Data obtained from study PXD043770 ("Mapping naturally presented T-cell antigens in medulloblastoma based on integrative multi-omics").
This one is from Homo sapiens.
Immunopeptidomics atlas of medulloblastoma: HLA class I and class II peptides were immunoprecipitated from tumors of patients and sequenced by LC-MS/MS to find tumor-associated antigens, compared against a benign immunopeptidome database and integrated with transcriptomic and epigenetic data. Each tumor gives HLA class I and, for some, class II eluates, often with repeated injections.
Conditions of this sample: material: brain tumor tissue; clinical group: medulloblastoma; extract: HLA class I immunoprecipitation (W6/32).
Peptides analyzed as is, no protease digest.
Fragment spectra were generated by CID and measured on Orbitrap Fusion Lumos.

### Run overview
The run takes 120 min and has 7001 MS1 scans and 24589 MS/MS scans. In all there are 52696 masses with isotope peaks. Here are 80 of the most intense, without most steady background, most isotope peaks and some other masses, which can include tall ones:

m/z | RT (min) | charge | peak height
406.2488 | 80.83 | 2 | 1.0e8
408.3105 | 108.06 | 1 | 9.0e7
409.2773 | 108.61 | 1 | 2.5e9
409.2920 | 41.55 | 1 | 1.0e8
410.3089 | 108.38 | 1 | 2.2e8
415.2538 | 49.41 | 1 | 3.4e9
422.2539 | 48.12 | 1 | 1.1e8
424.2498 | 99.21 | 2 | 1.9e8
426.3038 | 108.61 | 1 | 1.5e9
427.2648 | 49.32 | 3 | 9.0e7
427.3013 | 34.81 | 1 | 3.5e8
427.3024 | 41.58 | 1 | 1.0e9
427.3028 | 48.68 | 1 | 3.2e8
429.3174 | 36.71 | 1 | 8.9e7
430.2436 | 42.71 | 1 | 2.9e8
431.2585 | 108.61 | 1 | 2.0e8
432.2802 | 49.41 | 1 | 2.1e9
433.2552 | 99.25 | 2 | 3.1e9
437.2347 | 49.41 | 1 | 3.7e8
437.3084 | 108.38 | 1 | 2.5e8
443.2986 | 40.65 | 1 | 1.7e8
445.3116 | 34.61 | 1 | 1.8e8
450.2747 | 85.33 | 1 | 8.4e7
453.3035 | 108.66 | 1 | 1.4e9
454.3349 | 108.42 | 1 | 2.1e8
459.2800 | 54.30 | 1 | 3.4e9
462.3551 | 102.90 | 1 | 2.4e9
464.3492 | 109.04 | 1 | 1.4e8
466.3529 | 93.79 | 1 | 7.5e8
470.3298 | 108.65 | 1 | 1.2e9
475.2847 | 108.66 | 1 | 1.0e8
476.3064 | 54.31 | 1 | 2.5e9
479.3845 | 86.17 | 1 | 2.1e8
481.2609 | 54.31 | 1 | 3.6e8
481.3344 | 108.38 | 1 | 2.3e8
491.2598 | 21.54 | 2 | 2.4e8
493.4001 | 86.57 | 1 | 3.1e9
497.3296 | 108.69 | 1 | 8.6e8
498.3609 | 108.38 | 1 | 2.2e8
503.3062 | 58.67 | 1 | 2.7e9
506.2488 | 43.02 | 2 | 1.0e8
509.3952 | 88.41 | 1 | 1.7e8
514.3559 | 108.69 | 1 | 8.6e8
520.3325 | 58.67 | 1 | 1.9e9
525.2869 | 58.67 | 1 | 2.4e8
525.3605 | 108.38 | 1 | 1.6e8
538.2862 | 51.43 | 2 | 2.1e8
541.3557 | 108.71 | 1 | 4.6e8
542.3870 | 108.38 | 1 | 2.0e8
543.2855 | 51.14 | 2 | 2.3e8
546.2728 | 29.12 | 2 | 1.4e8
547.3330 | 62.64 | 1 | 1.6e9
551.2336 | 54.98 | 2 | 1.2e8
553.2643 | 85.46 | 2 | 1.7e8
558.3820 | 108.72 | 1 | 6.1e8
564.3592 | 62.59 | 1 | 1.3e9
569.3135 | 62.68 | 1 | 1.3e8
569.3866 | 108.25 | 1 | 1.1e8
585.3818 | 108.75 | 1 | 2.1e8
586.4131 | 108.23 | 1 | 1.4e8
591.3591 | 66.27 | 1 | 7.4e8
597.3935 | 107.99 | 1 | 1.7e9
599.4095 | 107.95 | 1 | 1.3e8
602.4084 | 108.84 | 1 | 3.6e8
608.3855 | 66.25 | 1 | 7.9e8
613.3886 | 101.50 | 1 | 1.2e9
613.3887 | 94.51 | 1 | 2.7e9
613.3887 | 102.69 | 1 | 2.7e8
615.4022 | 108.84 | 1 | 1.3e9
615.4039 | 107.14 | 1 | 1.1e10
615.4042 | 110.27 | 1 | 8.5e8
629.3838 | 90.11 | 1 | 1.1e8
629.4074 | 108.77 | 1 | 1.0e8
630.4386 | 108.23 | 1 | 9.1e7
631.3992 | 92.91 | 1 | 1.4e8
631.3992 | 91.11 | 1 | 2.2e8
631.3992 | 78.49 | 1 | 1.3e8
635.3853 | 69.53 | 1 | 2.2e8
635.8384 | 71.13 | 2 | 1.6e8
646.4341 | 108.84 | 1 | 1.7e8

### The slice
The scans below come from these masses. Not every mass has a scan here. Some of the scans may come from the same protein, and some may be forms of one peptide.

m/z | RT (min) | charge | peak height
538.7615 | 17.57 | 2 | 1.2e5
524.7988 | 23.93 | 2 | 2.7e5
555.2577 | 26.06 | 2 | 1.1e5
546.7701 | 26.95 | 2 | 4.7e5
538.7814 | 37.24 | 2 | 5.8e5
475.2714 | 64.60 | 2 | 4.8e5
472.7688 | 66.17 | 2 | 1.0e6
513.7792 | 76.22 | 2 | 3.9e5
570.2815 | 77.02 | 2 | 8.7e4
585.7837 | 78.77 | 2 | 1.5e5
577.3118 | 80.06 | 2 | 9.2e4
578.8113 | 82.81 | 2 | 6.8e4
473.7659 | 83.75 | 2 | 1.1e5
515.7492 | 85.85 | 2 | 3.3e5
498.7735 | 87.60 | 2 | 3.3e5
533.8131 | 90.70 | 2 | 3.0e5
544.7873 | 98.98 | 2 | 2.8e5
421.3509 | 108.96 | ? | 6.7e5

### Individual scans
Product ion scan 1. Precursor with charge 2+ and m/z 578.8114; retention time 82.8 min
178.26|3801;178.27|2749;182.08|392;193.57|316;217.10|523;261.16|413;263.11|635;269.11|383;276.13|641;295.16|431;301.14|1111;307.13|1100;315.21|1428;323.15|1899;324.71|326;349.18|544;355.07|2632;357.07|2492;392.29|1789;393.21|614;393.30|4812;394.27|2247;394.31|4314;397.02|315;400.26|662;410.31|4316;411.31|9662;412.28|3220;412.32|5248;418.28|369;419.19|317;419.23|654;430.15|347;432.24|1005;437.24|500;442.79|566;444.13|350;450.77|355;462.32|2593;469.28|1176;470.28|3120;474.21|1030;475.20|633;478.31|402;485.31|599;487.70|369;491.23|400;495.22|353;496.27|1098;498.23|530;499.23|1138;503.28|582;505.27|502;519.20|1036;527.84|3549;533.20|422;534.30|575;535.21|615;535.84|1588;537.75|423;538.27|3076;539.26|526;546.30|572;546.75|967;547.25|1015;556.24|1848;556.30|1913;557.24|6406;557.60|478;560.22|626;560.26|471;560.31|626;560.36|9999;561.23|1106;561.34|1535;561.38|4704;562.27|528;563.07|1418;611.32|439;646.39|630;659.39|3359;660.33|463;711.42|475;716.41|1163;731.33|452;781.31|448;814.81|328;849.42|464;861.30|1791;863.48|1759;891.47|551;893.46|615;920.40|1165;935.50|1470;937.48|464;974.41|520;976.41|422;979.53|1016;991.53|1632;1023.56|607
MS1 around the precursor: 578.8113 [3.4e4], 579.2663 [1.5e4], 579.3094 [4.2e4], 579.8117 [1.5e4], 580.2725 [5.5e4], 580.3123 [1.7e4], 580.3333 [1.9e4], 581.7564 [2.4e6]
Marked peaks: 276.13 -> y2-H2O; 432.24 -> b7 2+; 496.27 -> b8 2+; 498.23 -> y4; 546.30 -> b4; 611.32 -> y5; 659.39 -> b5; 716.41 -> b6; 863.48 -> b7; 991.53 -> b8
Likeliest peptide: REFLLGFQF (90%)

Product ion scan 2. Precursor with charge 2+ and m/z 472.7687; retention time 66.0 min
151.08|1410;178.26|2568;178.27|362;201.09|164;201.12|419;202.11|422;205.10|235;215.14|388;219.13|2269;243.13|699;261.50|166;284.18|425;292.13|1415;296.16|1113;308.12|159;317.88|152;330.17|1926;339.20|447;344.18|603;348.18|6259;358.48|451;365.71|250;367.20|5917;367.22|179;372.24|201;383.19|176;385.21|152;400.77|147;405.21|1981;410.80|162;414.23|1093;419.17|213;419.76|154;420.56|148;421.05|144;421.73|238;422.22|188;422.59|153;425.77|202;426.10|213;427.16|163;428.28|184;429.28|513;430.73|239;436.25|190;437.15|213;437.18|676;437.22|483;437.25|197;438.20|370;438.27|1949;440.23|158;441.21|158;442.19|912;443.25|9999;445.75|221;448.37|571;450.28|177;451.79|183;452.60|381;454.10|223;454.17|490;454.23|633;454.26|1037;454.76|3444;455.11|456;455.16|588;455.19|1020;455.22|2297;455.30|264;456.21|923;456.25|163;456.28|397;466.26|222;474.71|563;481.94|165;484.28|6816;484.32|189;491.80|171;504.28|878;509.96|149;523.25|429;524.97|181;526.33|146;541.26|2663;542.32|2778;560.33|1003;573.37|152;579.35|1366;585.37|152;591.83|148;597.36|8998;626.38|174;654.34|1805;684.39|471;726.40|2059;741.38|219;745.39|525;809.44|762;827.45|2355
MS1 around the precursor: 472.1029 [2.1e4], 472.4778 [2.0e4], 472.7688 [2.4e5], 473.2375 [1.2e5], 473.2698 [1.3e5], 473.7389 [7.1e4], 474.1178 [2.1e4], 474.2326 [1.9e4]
Marked peaks: 201.12 -> y2-H2O; 215.14 -> a2; 219.13 -> y2; 243.13 -> b2; 296.16 -> b3-H2O; 330.17 -> y3-H2O; 344.18 -> int IET; 348.18 -> y3; 367.20 -> b4-H2O; 385.21 -> b4; 443.25 -> y4-H2O; 456.28 -> a5; 466.26 -> b5-H2O; 484.28 -> b5; 542.32 -> y5-H2O; 560.33 -> y5; 579.35 -> b6-H2O; 597.36 -> b6; 684.39 -> y7-H2O; 726.40 -> b7; 809.44 -> b8-H2O; 827.45 -> b8
Likeliest peptide: EIAAVIETV (99%)
Likely co-fragmented peptide: AEPGSVISW/2 at m/z 473.24, with 201.09 -> b2; 205.10 -> y1; 292.13 -> y2; 405.21 -> y3; 442.19 -> b5; 504.28 -> y4; 541.26 -> b6; 654.34 -> b7; 741.38 -> b8; 745.39 -> y7

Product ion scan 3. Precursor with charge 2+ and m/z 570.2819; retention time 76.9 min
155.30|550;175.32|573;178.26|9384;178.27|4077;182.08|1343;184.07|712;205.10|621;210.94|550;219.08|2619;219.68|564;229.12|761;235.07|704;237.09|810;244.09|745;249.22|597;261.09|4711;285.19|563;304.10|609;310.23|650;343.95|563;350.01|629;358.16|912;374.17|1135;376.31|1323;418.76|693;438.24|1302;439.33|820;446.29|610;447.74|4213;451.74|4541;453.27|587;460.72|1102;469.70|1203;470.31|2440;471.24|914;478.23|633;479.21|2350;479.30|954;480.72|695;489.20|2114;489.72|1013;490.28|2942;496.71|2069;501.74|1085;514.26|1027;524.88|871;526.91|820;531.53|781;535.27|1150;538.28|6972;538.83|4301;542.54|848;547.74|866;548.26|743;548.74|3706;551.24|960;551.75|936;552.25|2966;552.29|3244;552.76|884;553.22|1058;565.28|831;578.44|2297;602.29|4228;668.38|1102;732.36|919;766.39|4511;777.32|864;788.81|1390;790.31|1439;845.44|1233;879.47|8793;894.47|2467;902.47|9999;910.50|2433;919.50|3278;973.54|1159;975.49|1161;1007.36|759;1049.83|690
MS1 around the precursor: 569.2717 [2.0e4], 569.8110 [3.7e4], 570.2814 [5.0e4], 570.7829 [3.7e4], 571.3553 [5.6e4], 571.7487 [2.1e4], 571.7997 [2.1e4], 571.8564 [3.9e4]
Marked peaks: 205.10 -> y1; 261.09 -> b2; 358.16 -> int EID; 374.17 -> b3; 471.24 -> int EIDI; 489.20 -> b4; 538.28 -> y4; 602.29 -> b5; 766.39 -> y6; 879.47 -> y7
Likeliest peptide: MEIDIPHVW (99%)

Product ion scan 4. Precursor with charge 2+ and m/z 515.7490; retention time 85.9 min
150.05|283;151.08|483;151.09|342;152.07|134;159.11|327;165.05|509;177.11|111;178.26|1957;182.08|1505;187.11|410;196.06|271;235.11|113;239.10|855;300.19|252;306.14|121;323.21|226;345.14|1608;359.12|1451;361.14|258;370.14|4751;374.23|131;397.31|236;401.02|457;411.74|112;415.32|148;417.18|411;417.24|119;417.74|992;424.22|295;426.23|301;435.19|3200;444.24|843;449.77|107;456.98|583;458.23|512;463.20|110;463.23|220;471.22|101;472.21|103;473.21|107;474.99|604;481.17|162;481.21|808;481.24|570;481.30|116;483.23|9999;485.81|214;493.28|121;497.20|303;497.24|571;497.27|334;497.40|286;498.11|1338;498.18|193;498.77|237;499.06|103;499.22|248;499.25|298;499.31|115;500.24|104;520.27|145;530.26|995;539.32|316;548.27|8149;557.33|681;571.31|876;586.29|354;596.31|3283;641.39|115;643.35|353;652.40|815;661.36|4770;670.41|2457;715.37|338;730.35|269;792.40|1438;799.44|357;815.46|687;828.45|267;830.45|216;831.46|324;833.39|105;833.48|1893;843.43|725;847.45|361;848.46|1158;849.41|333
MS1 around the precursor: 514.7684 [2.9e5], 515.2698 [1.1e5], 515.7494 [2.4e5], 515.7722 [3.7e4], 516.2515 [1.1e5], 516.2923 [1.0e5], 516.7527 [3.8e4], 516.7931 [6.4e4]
Marked peaks: 182.08 -> y1; 235.11 -> b2; 239.10 -> y2; 306.14 -> b3; 370.14 -> y3; 417.18 -> b4-H2O; 435.19 -> b4; 483.23 -> y4; 520.27 -> a5; 530.26 -> b5-H2O; 548.27 -> b5; 596.31 -> y5; 643.35 -> b6-H2O; 661.36 -> b6; 792.40 -> b7; 849.41 -> b8
Likeliest peptide: SFAEIIMGY (99%)

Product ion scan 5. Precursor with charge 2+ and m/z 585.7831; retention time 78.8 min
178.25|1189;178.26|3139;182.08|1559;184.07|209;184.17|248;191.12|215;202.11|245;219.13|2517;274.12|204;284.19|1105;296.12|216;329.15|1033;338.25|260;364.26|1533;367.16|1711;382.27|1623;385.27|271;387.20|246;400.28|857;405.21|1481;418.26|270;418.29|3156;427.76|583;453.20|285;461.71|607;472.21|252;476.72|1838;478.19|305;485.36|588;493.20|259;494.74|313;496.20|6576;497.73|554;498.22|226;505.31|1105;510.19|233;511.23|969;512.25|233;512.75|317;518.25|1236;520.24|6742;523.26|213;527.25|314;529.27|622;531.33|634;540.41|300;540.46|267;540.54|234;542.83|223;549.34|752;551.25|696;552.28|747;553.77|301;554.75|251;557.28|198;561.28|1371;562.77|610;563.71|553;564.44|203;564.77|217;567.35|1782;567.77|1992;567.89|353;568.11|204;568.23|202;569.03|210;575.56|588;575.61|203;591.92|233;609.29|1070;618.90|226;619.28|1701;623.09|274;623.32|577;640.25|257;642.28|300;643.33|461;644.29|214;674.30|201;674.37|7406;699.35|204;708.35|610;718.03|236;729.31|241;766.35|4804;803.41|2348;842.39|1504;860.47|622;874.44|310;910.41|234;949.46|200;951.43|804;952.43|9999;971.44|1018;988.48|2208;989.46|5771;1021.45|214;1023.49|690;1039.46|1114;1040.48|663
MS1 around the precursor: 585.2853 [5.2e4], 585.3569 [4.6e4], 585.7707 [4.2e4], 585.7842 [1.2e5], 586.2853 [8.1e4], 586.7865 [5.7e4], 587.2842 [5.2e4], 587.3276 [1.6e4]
Marked peaks: 219.13 -> y2; 387.20 -> y3-H2O; 405.21 -> y3; 472.21 -> b4; 476.72 -> b7 2+; 511.23 -> b8-H2O 2+; 520.24 -> b8 2+; 552.28 -> y4; 619.28 -> b5; 699.35 -> y5; 766.35 -> b6; 952.43 -> b7; 1021.45 -> b8-H2O; 1039.46 -> b8
Likeliest peptide: READFFWSL (99%)
Likely co-fragmented peptide: YVYTDSLFY/2 at m/z 585.77, with 182.08 -> y1; 329.15 -> y2; 527.25 -> b4; 529.27 -> y4; 642.28 -> b5; 644.29 -> y5; 729.31 -> b6; 842.39 -> b7; 989.46 -> b8

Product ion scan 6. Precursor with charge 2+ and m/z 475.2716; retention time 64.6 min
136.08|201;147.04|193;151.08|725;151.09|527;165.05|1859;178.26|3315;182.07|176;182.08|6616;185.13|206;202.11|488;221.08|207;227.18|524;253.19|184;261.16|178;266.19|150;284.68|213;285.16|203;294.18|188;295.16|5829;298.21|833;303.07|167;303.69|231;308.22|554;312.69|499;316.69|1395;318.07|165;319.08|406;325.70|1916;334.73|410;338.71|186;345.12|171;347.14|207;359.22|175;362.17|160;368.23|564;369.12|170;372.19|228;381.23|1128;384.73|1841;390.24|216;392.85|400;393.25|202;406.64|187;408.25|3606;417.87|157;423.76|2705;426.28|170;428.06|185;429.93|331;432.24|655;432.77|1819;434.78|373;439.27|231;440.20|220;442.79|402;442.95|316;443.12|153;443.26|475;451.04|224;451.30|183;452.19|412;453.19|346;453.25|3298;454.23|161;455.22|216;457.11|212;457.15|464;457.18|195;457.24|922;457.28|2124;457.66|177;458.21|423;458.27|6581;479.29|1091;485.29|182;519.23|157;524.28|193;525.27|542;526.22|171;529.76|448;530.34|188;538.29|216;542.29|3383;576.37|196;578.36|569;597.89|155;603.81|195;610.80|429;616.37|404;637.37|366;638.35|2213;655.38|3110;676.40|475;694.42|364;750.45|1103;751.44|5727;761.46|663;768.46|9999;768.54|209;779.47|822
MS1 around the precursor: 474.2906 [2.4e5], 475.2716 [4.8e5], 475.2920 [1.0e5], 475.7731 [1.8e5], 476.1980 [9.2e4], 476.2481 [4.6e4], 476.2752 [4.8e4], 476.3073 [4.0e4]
Marked peaks: 136.08 -> Imm-Y; 182.08 -> y1; 185.13 -> int AL; 227.18 -> int LL; 285.16 -> b3; 295.16 -> y2; 298.21 -> int ALL; 372.19 -> b4; 390.24 -> y3-H2O; 408.25 -> y3; 453.25 -> b5-H2O; 454.23 -> b5-NH3; 479.29 -> y4; 524.28 -> b6-H2O; 525.27 -> b6-NH3; 542.29 -> b6; 578.36 -> y5; 637.37 -> b7-H2O; 638.35 -> b7-NH3; 655.38 -> b7; 750.45 -> b8-H2O; 751.44 -> b8-NH3; 768.46 -> b8
Likeliest peptide: VANSVALLY (99%)

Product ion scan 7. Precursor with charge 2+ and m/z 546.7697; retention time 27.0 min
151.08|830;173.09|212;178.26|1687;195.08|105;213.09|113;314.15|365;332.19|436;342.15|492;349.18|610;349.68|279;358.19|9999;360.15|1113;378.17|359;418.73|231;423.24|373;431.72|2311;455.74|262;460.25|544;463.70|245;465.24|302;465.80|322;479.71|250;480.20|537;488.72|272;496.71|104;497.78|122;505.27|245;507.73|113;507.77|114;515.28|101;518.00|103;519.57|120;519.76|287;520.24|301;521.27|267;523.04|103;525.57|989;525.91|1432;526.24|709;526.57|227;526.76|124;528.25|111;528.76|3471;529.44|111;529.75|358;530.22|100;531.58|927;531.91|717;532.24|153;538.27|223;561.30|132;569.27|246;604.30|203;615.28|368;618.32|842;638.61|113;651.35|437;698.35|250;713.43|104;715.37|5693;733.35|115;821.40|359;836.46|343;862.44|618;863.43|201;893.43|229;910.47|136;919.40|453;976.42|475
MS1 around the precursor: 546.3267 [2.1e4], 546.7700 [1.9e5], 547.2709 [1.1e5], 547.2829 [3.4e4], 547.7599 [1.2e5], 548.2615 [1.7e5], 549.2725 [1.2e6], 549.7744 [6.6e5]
Marked peaks: 213.09 -> b2-H2O; 332.19 -> y3; 349.18 -> y7-H2O 2+; 349.68 -> y7-NH3 2+; 358.19 -> y7 2+; 360.15 -> b3-H2O; 378.17 -> b3; 431.72 -> y8 2+; 460.25 -> y4; 532.24 -> b5; 561.30 -> y5; 569.27 -> int PGTQGQ; 615.28 -> b6-H2O; 618.32 -> y6; 698.35 -> y7-NH3; 715.37 -> y7; 862.44 -> y8
Likeliest peptide: ETFPGTQGQK (99%)

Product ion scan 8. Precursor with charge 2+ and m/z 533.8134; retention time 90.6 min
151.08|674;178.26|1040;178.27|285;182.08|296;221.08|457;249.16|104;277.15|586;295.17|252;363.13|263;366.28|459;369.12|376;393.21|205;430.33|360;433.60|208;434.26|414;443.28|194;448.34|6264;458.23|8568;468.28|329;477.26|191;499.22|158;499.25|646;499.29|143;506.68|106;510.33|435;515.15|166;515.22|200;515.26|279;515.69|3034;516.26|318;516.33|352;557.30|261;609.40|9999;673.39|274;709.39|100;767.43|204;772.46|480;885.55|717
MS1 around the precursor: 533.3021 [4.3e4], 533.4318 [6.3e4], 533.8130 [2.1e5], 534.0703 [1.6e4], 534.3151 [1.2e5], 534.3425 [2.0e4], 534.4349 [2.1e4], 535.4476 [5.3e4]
Marked peaks: 182.08 -> y1; 277.15 -> y2-H2O; 295.17 -> y2; 458.23 -> y3; 510.33 -> b5; 557.30 -> y4; 609.40 -> b6; 767.43 -> y6; 772.46 -> b7; 885.55 -> b8
Likeliest peptide: LVSPLVYLY (99%)

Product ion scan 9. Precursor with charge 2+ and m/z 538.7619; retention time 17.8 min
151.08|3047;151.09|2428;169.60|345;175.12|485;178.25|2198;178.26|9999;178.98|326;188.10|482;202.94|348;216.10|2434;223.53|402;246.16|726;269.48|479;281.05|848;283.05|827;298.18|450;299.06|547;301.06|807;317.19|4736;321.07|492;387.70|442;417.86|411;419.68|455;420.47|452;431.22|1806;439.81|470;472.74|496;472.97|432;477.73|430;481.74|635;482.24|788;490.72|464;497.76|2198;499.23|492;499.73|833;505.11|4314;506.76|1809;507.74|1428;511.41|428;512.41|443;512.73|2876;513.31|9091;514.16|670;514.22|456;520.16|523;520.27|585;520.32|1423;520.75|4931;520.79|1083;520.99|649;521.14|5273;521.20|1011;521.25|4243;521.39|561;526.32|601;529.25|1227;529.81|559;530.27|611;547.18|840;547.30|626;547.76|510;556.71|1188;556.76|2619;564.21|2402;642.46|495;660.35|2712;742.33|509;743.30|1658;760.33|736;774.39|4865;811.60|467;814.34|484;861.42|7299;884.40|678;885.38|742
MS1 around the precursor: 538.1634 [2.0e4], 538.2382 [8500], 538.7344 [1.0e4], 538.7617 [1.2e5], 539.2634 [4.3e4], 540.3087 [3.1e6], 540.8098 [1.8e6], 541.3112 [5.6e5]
Marked peaks: 175.12 -> y1; 188.10 -> a2; 216.10 -> b2; 246.16 -> y2; 317.19 -> y3; 387.70 -> y7 2+; 431.22 -> y8 2+; 472.74 -> y9-H2O 2+; 481.74 -> y9 2+; 506.76 -> prec-CH4SO 2+; 513.31 -> y5; 547.18 -> b5-NH3; 564.21 -> b5; 660.35 -> y6; 742.33 -> b7-H2O; 743.30 -> b7-NH3; 760.33 -> b7; 774.39 -> y7; 814.34 -> b8-NH3; 861.42 -> y8; 884.40 -> b9-H2O; 885.38 -> b9-NH3
Likeliest peptide: NTSNM(+15.99)PVAAR (99%)

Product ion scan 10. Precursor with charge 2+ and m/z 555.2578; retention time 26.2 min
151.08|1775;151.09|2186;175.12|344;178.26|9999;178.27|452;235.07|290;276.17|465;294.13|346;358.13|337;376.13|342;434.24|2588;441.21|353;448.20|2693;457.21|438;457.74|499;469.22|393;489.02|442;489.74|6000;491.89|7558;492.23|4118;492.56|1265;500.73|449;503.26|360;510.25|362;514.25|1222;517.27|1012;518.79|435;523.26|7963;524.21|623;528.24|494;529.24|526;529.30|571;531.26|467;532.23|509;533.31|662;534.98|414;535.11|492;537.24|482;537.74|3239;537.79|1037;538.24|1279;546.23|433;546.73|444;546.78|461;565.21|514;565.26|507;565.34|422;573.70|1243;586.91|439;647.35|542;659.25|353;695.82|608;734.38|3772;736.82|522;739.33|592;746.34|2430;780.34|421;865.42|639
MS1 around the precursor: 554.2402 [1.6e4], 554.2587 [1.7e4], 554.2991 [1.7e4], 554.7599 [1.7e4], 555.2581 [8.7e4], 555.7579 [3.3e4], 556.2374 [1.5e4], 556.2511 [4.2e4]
Marked peaks: 175.12 -> y1; 276.17 -> y2; 358.13 -> b3-H2O; 376.13 -> b3; 434.24 -> y4; 441.21 -> y8 2+; 457.74 -> y9-CH4SO 2+; 489.74 -> y9 2+; 523.26 -> prec-CH4SO 2+; 533.31 -> y5; 546.73 -> prec-NH3 2+; 647.35 -> y6; 659.25 -> b6-NH3; 734.38 -> y7
Likeliest peptide: MPM(+15.99)SNVGTTR (95%) or M(+15.99)PMSNVGTTR (5%)
Positional isomers that this scan does not fully resolve.

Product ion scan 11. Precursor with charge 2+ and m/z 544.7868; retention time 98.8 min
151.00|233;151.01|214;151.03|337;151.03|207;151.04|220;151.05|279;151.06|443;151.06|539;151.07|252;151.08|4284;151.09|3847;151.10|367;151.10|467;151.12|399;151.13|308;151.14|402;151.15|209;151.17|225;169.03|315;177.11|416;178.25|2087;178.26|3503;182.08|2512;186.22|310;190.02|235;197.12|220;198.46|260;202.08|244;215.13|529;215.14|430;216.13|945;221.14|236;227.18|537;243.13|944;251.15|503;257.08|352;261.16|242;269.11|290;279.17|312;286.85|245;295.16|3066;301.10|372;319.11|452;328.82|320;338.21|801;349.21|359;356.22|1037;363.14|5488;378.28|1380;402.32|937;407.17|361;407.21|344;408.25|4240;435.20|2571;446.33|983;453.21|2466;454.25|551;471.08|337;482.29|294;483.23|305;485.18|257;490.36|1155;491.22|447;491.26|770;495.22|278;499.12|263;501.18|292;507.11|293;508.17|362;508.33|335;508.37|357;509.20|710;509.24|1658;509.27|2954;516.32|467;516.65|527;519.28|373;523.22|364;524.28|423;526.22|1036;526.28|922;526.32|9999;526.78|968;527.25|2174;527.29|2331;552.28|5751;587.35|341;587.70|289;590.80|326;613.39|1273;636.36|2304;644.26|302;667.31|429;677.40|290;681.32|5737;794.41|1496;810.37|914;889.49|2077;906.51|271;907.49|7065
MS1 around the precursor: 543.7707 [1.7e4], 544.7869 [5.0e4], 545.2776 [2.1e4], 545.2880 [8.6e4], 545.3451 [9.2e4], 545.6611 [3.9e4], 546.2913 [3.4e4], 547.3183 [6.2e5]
Marked peaks: 182.08 -> y1; 295.16 -> y2; 338.21 -> int ELL-H2O; 356.22 -> int ELL; 408.25 -> y3; 435.20 -> b4-H2O; 453.21 -> b4; 519.28 -> y4-H2O; 524.28 -> a5; 552.28 -> b5; 636.36 -> y5; 681.32 -> b6; 794.41 -> b7; 889.49 -> b8-H2O; 907.49 -> b8
Likeliest peptide: SFAFVELLY (99%)

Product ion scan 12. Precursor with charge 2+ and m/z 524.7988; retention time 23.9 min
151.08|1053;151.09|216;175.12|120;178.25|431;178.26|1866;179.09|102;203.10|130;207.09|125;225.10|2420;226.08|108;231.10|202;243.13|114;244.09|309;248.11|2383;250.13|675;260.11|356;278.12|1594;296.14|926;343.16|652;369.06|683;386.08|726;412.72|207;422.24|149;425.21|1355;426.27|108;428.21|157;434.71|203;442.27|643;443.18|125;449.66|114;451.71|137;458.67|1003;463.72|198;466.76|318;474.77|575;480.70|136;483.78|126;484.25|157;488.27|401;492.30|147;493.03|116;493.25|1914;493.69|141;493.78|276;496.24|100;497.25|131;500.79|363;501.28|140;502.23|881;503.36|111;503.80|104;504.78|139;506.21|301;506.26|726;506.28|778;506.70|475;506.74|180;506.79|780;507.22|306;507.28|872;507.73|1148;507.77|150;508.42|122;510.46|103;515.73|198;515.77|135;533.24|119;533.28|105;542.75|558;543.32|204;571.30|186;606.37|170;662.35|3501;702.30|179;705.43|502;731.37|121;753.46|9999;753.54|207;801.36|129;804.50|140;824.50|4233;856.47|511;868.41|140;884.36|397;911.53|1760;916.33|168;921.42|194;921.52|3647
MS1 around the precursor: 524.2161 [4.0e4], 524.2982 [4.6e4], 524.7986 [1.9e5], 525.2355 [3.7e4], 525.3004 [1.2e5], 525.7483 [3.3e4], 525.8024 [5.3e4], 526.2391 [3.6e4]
Marked peaks: 175.12 -> y1; 207.09 -> b2-H2O; 225.10 -> b2; 278.12 -> b3-H2O; 296.14 -> b3; 442.27 -> y4; 488.27 -> b5-H2O; 506.28 -> b5; 543.32 -> y5; 753.46 -> y7; 824.50 -> y8; 856.47 -> b9-H2O; 911.53 -> y9
Likeliest peptide: HSAPLTPVAR (99%)

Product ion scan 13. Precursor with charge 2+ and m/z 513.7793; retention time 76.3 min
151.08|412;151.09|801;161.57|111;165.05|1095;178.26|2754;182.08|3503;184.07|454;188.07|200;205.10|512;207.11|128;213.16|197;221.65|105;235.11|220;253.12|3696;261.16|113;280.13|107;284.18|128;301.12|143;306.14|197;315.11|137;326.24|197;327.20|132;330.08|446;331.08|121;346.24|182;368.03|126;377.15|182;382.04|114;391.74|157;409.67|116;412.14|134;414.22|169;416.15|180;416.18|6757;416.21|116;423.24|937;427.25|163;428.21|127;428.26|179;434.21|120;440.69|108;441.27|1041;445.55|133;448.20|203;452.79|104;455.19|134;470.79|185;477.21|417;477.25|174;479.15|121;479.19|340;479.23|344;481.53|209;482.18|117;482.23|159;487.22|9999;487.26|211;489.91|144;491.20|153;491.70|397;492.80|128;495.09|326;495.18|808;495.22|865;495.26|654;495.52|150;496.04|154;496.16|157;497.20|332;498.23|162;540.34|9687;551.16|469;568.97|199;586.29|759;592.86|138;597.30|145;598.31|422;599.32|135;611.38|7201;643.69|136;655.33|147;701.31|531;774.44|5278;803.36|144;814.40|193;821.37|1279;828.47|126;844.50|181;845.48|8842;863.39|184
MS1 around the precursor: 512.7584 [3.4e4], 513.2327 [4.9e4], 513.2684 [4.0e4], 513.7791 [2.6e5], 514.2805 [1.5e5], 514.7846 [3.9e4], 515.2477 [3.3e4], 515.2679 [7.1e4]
Marked peaks: 182.08 -> y1; 213.16 -> b2; 235.11 -> y2-H2O; 253.12 -> y2; 306.14 -> int AYA; 326.24 -> b3; 416.18 -> y3; 441.27 -> b4; 487.22 -> y4; 540.34 -> b5; 586.29 -> y5; 611.38 -> b6; 701.31 -> y6; 774.44 -> b7; 814.40 -> y7; 845.48 -> b8
Likeliest peptide: VLLDVAYAY (99%)

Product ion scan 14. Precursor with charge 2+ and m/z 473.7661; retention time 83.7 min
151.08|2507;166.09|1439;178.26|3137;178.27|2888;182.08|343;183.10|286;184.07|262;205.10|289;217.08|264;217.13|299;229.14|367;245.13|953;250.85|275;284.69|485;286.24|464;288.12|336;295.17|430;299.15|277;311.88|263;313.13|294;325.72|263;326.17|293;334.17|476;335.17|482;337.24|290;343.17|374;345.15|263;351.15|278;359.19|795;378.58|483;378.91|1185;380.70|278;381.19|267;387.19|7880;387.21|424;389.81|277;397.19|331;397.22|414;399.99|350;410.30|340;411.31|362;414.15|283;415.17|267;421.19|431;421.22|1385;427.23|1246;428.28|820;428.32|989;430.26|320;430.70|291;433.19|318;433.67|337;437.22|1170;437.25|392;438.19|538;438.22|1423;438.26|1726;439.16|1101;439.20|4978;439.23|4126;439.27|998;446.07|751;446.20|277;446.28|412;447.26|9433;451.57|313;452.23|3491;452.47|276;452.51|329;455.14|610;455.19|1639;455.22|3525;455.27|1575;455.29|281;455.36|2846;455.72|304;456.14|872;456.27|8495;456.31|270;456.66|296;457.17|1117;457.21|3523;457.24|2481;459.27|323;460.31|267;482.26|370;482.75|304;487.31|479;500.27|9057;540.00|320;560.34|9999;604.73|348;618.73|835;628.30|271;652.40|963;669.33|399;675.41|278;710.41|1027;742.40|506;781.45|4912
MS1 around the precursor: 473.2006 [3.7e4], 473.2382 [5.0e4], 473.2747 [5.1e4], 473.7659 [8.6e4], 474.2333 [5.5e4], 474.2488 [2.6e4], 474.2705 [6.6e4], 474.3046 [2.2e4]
Marked peaks: 166.09 -> y1; 359.19 -> a4; 387.19 -> b4; 447.26 -> y4; 482.26 -> b5-H2O; 500.27 -> b5; 560.34 -> y5; 710.41 -> b7; 781.45 -> b8
Likeliest peptide: STPTLIPAF (99%)

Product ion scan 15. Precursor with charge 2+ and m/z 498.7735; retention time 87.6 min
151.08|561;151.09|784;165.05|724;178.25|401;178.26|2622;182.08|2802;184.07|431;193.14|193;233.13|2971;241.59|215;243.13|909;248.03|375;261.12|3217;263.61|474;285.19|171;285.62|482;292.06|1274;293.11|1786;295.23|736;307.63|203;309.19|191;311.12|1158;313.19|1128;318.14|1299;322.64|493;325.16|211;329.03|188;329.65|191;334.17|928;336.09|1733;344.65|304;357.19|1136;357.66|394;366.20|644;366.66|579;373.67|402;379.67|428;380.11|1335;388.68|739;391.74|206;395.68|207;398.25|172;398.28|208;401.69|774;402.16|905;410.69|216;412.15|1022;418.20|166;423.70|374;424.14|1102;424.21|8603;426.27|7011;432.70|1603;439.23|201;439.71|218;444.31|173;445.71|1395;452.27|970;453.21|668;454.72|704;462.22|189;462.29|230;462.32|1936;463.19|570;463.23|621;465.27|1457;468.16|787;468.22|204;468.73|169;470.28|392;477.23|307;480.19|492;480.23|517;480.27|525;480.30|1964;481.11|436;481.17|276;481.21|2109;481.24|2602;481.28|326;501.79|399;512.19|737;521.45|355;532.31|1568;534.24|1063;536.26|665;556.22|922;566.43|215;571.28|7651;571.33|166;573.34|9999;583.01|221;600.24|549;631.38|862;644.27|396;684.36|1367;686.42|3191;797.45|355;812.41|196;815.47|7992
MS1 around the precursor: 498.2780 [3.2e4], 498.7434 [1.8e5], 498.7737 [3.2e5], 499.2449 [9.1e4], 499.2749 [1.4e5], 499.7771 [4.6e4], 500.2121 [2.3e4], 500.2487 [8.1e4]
Marked peaks: 182.08 -> y1; 243.13 -> int LE; 285.19 -> a4; 293.11 -> y2-H2O; 311.12 -> y2; 313.19 -> b4; 398.28 -> a5; 424.21 -> y3; 426.27 -> b5; 571.28 -> y4; 573.34 -> b6; 684.36 -> y5; 686.42 -> b7; 797.45 -> b8-H2O; 812.41 -> y7; 815.47 -> b8
Likeliest peptide: ALGALFLEY (99%)

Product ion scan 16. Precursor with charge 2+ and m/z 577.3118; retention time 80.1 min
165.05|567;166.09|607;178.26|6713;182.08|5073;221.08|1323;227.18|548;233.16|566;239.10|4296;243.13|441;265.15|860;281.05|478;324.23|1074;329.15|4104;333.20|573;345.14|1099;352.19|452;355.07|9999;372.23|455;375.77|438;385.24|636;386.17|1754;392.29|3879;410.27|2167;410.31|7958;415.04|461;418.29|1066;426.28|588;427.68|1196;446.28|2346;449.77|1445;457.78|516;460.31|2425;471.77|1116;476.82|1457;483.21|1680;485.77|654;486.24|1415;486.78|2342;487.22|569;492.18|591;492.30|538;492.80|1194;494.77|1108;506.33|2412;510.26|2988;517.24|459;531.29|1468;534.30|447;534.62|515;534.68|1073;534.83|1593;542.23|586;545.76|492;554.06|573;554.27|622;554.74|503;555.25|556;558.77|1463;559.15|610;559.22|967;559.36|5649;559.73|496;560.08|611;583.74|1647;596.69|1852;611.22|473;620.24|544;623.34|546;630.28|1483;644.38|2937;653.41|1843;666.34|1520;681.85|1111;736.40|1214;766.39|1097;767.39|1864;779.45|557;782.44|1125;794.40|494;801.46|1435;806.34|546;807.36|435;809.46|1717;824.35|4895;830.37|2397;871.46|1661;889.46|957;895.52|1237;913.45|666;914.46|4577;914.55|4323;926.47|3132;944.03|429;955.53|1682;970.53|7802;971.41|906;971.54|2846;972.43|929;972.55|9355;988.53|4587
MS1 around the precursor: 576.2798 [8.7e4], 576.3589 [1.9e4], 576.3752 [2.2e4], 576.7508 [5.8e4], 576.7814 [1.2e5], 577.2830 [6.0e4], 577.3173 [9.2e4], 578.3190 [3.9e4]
Marked peaks: 166.09 -> y1; 265.15 -> y2; 483.21 -> b4-H2O; 485.77 -> b8-H2O 2+; 494.77 -> b8 2+; 506.33 -> y4; 630.28 -> b5-H2O; 653.41 -> y5; 782.44 -> y6; 871.46 -> b7-H2O; 889.46 -> b7; 895.52 -> y7; 970.53 -> b8-H2O; 988.53 -> b8
Likeliest peptide: EELEFKLVF (99%)
Likely co-fragmented peptide: HWIDLTFGY/2 at m/z 576.28, with 182.08 -> y1; 239.10 -> y2; 386.17 -> y3; 487.22 -> y4; 766.39 -> b6; 913.45 -> b7

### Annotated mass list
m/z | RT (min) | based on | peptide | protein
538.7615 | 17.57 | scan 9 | NTSNM(+15.99)PVAAR | ATP6V1A
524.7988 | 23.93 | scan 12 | HSAPLTPVAR | KANSL1
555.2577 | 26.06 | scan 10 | MPM(+15.99)SNVGTTR (site uncertain) | BCL9L
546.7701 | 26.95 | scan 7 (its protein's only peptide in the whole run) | ETFPGTQGQK | GPRASP2 (rests on one peptide)
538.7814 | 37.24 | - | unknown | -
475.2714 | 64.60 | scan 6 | VANSVALLY | URB2
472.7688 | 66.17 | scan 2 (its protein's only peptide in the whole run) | EIAAVIETV | COMMD6 (rests on one peptide)
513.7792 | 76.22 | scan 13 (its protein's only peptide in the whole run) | VLLDVAYAY | TBRG4 (rests on one peptide)
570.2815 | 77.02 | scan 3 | MEIDIPHVW | EIF4G1
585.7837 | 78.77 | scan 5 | READFFWSL | CFLAR
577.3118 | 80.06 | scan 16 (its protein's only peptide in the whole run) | EELEFKLVF | NFATC4 (rests on one peptide)
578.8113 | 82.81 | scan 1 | REFLLGFQF | EIF4G1
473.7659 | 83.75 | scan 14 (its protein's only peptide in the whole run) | STPTLIPAF | BCORL1 (rests on one peptide)
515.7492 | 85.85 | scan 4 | SFAEIIMGY | STAT3
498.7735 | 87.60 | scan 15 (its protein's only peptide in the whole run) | ALGALFLEY | FRY (rests on one peptide)
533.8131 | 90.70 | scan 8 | LVSPLVYLY | STAT3
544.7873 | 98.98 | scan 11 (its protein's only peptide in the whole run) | SFAFVELLY | SLC30A7 (rests on one peptide)
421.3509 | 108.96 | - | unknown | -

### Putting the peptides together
- Scans 1 and 3: 2 peptides of Eukaryotic translation initiation factor 4 gamma 1 (EIF4G1, Q04637). These scans cover residues 614-622 and 1329-1337 of its 1599 residues.
- Scans 4 and 8: 2 peptides of Signal transducer and activator of transcription 3 (STAT3, P40763). These scans cover residues 649-657 and 666-674 of its 770 residues.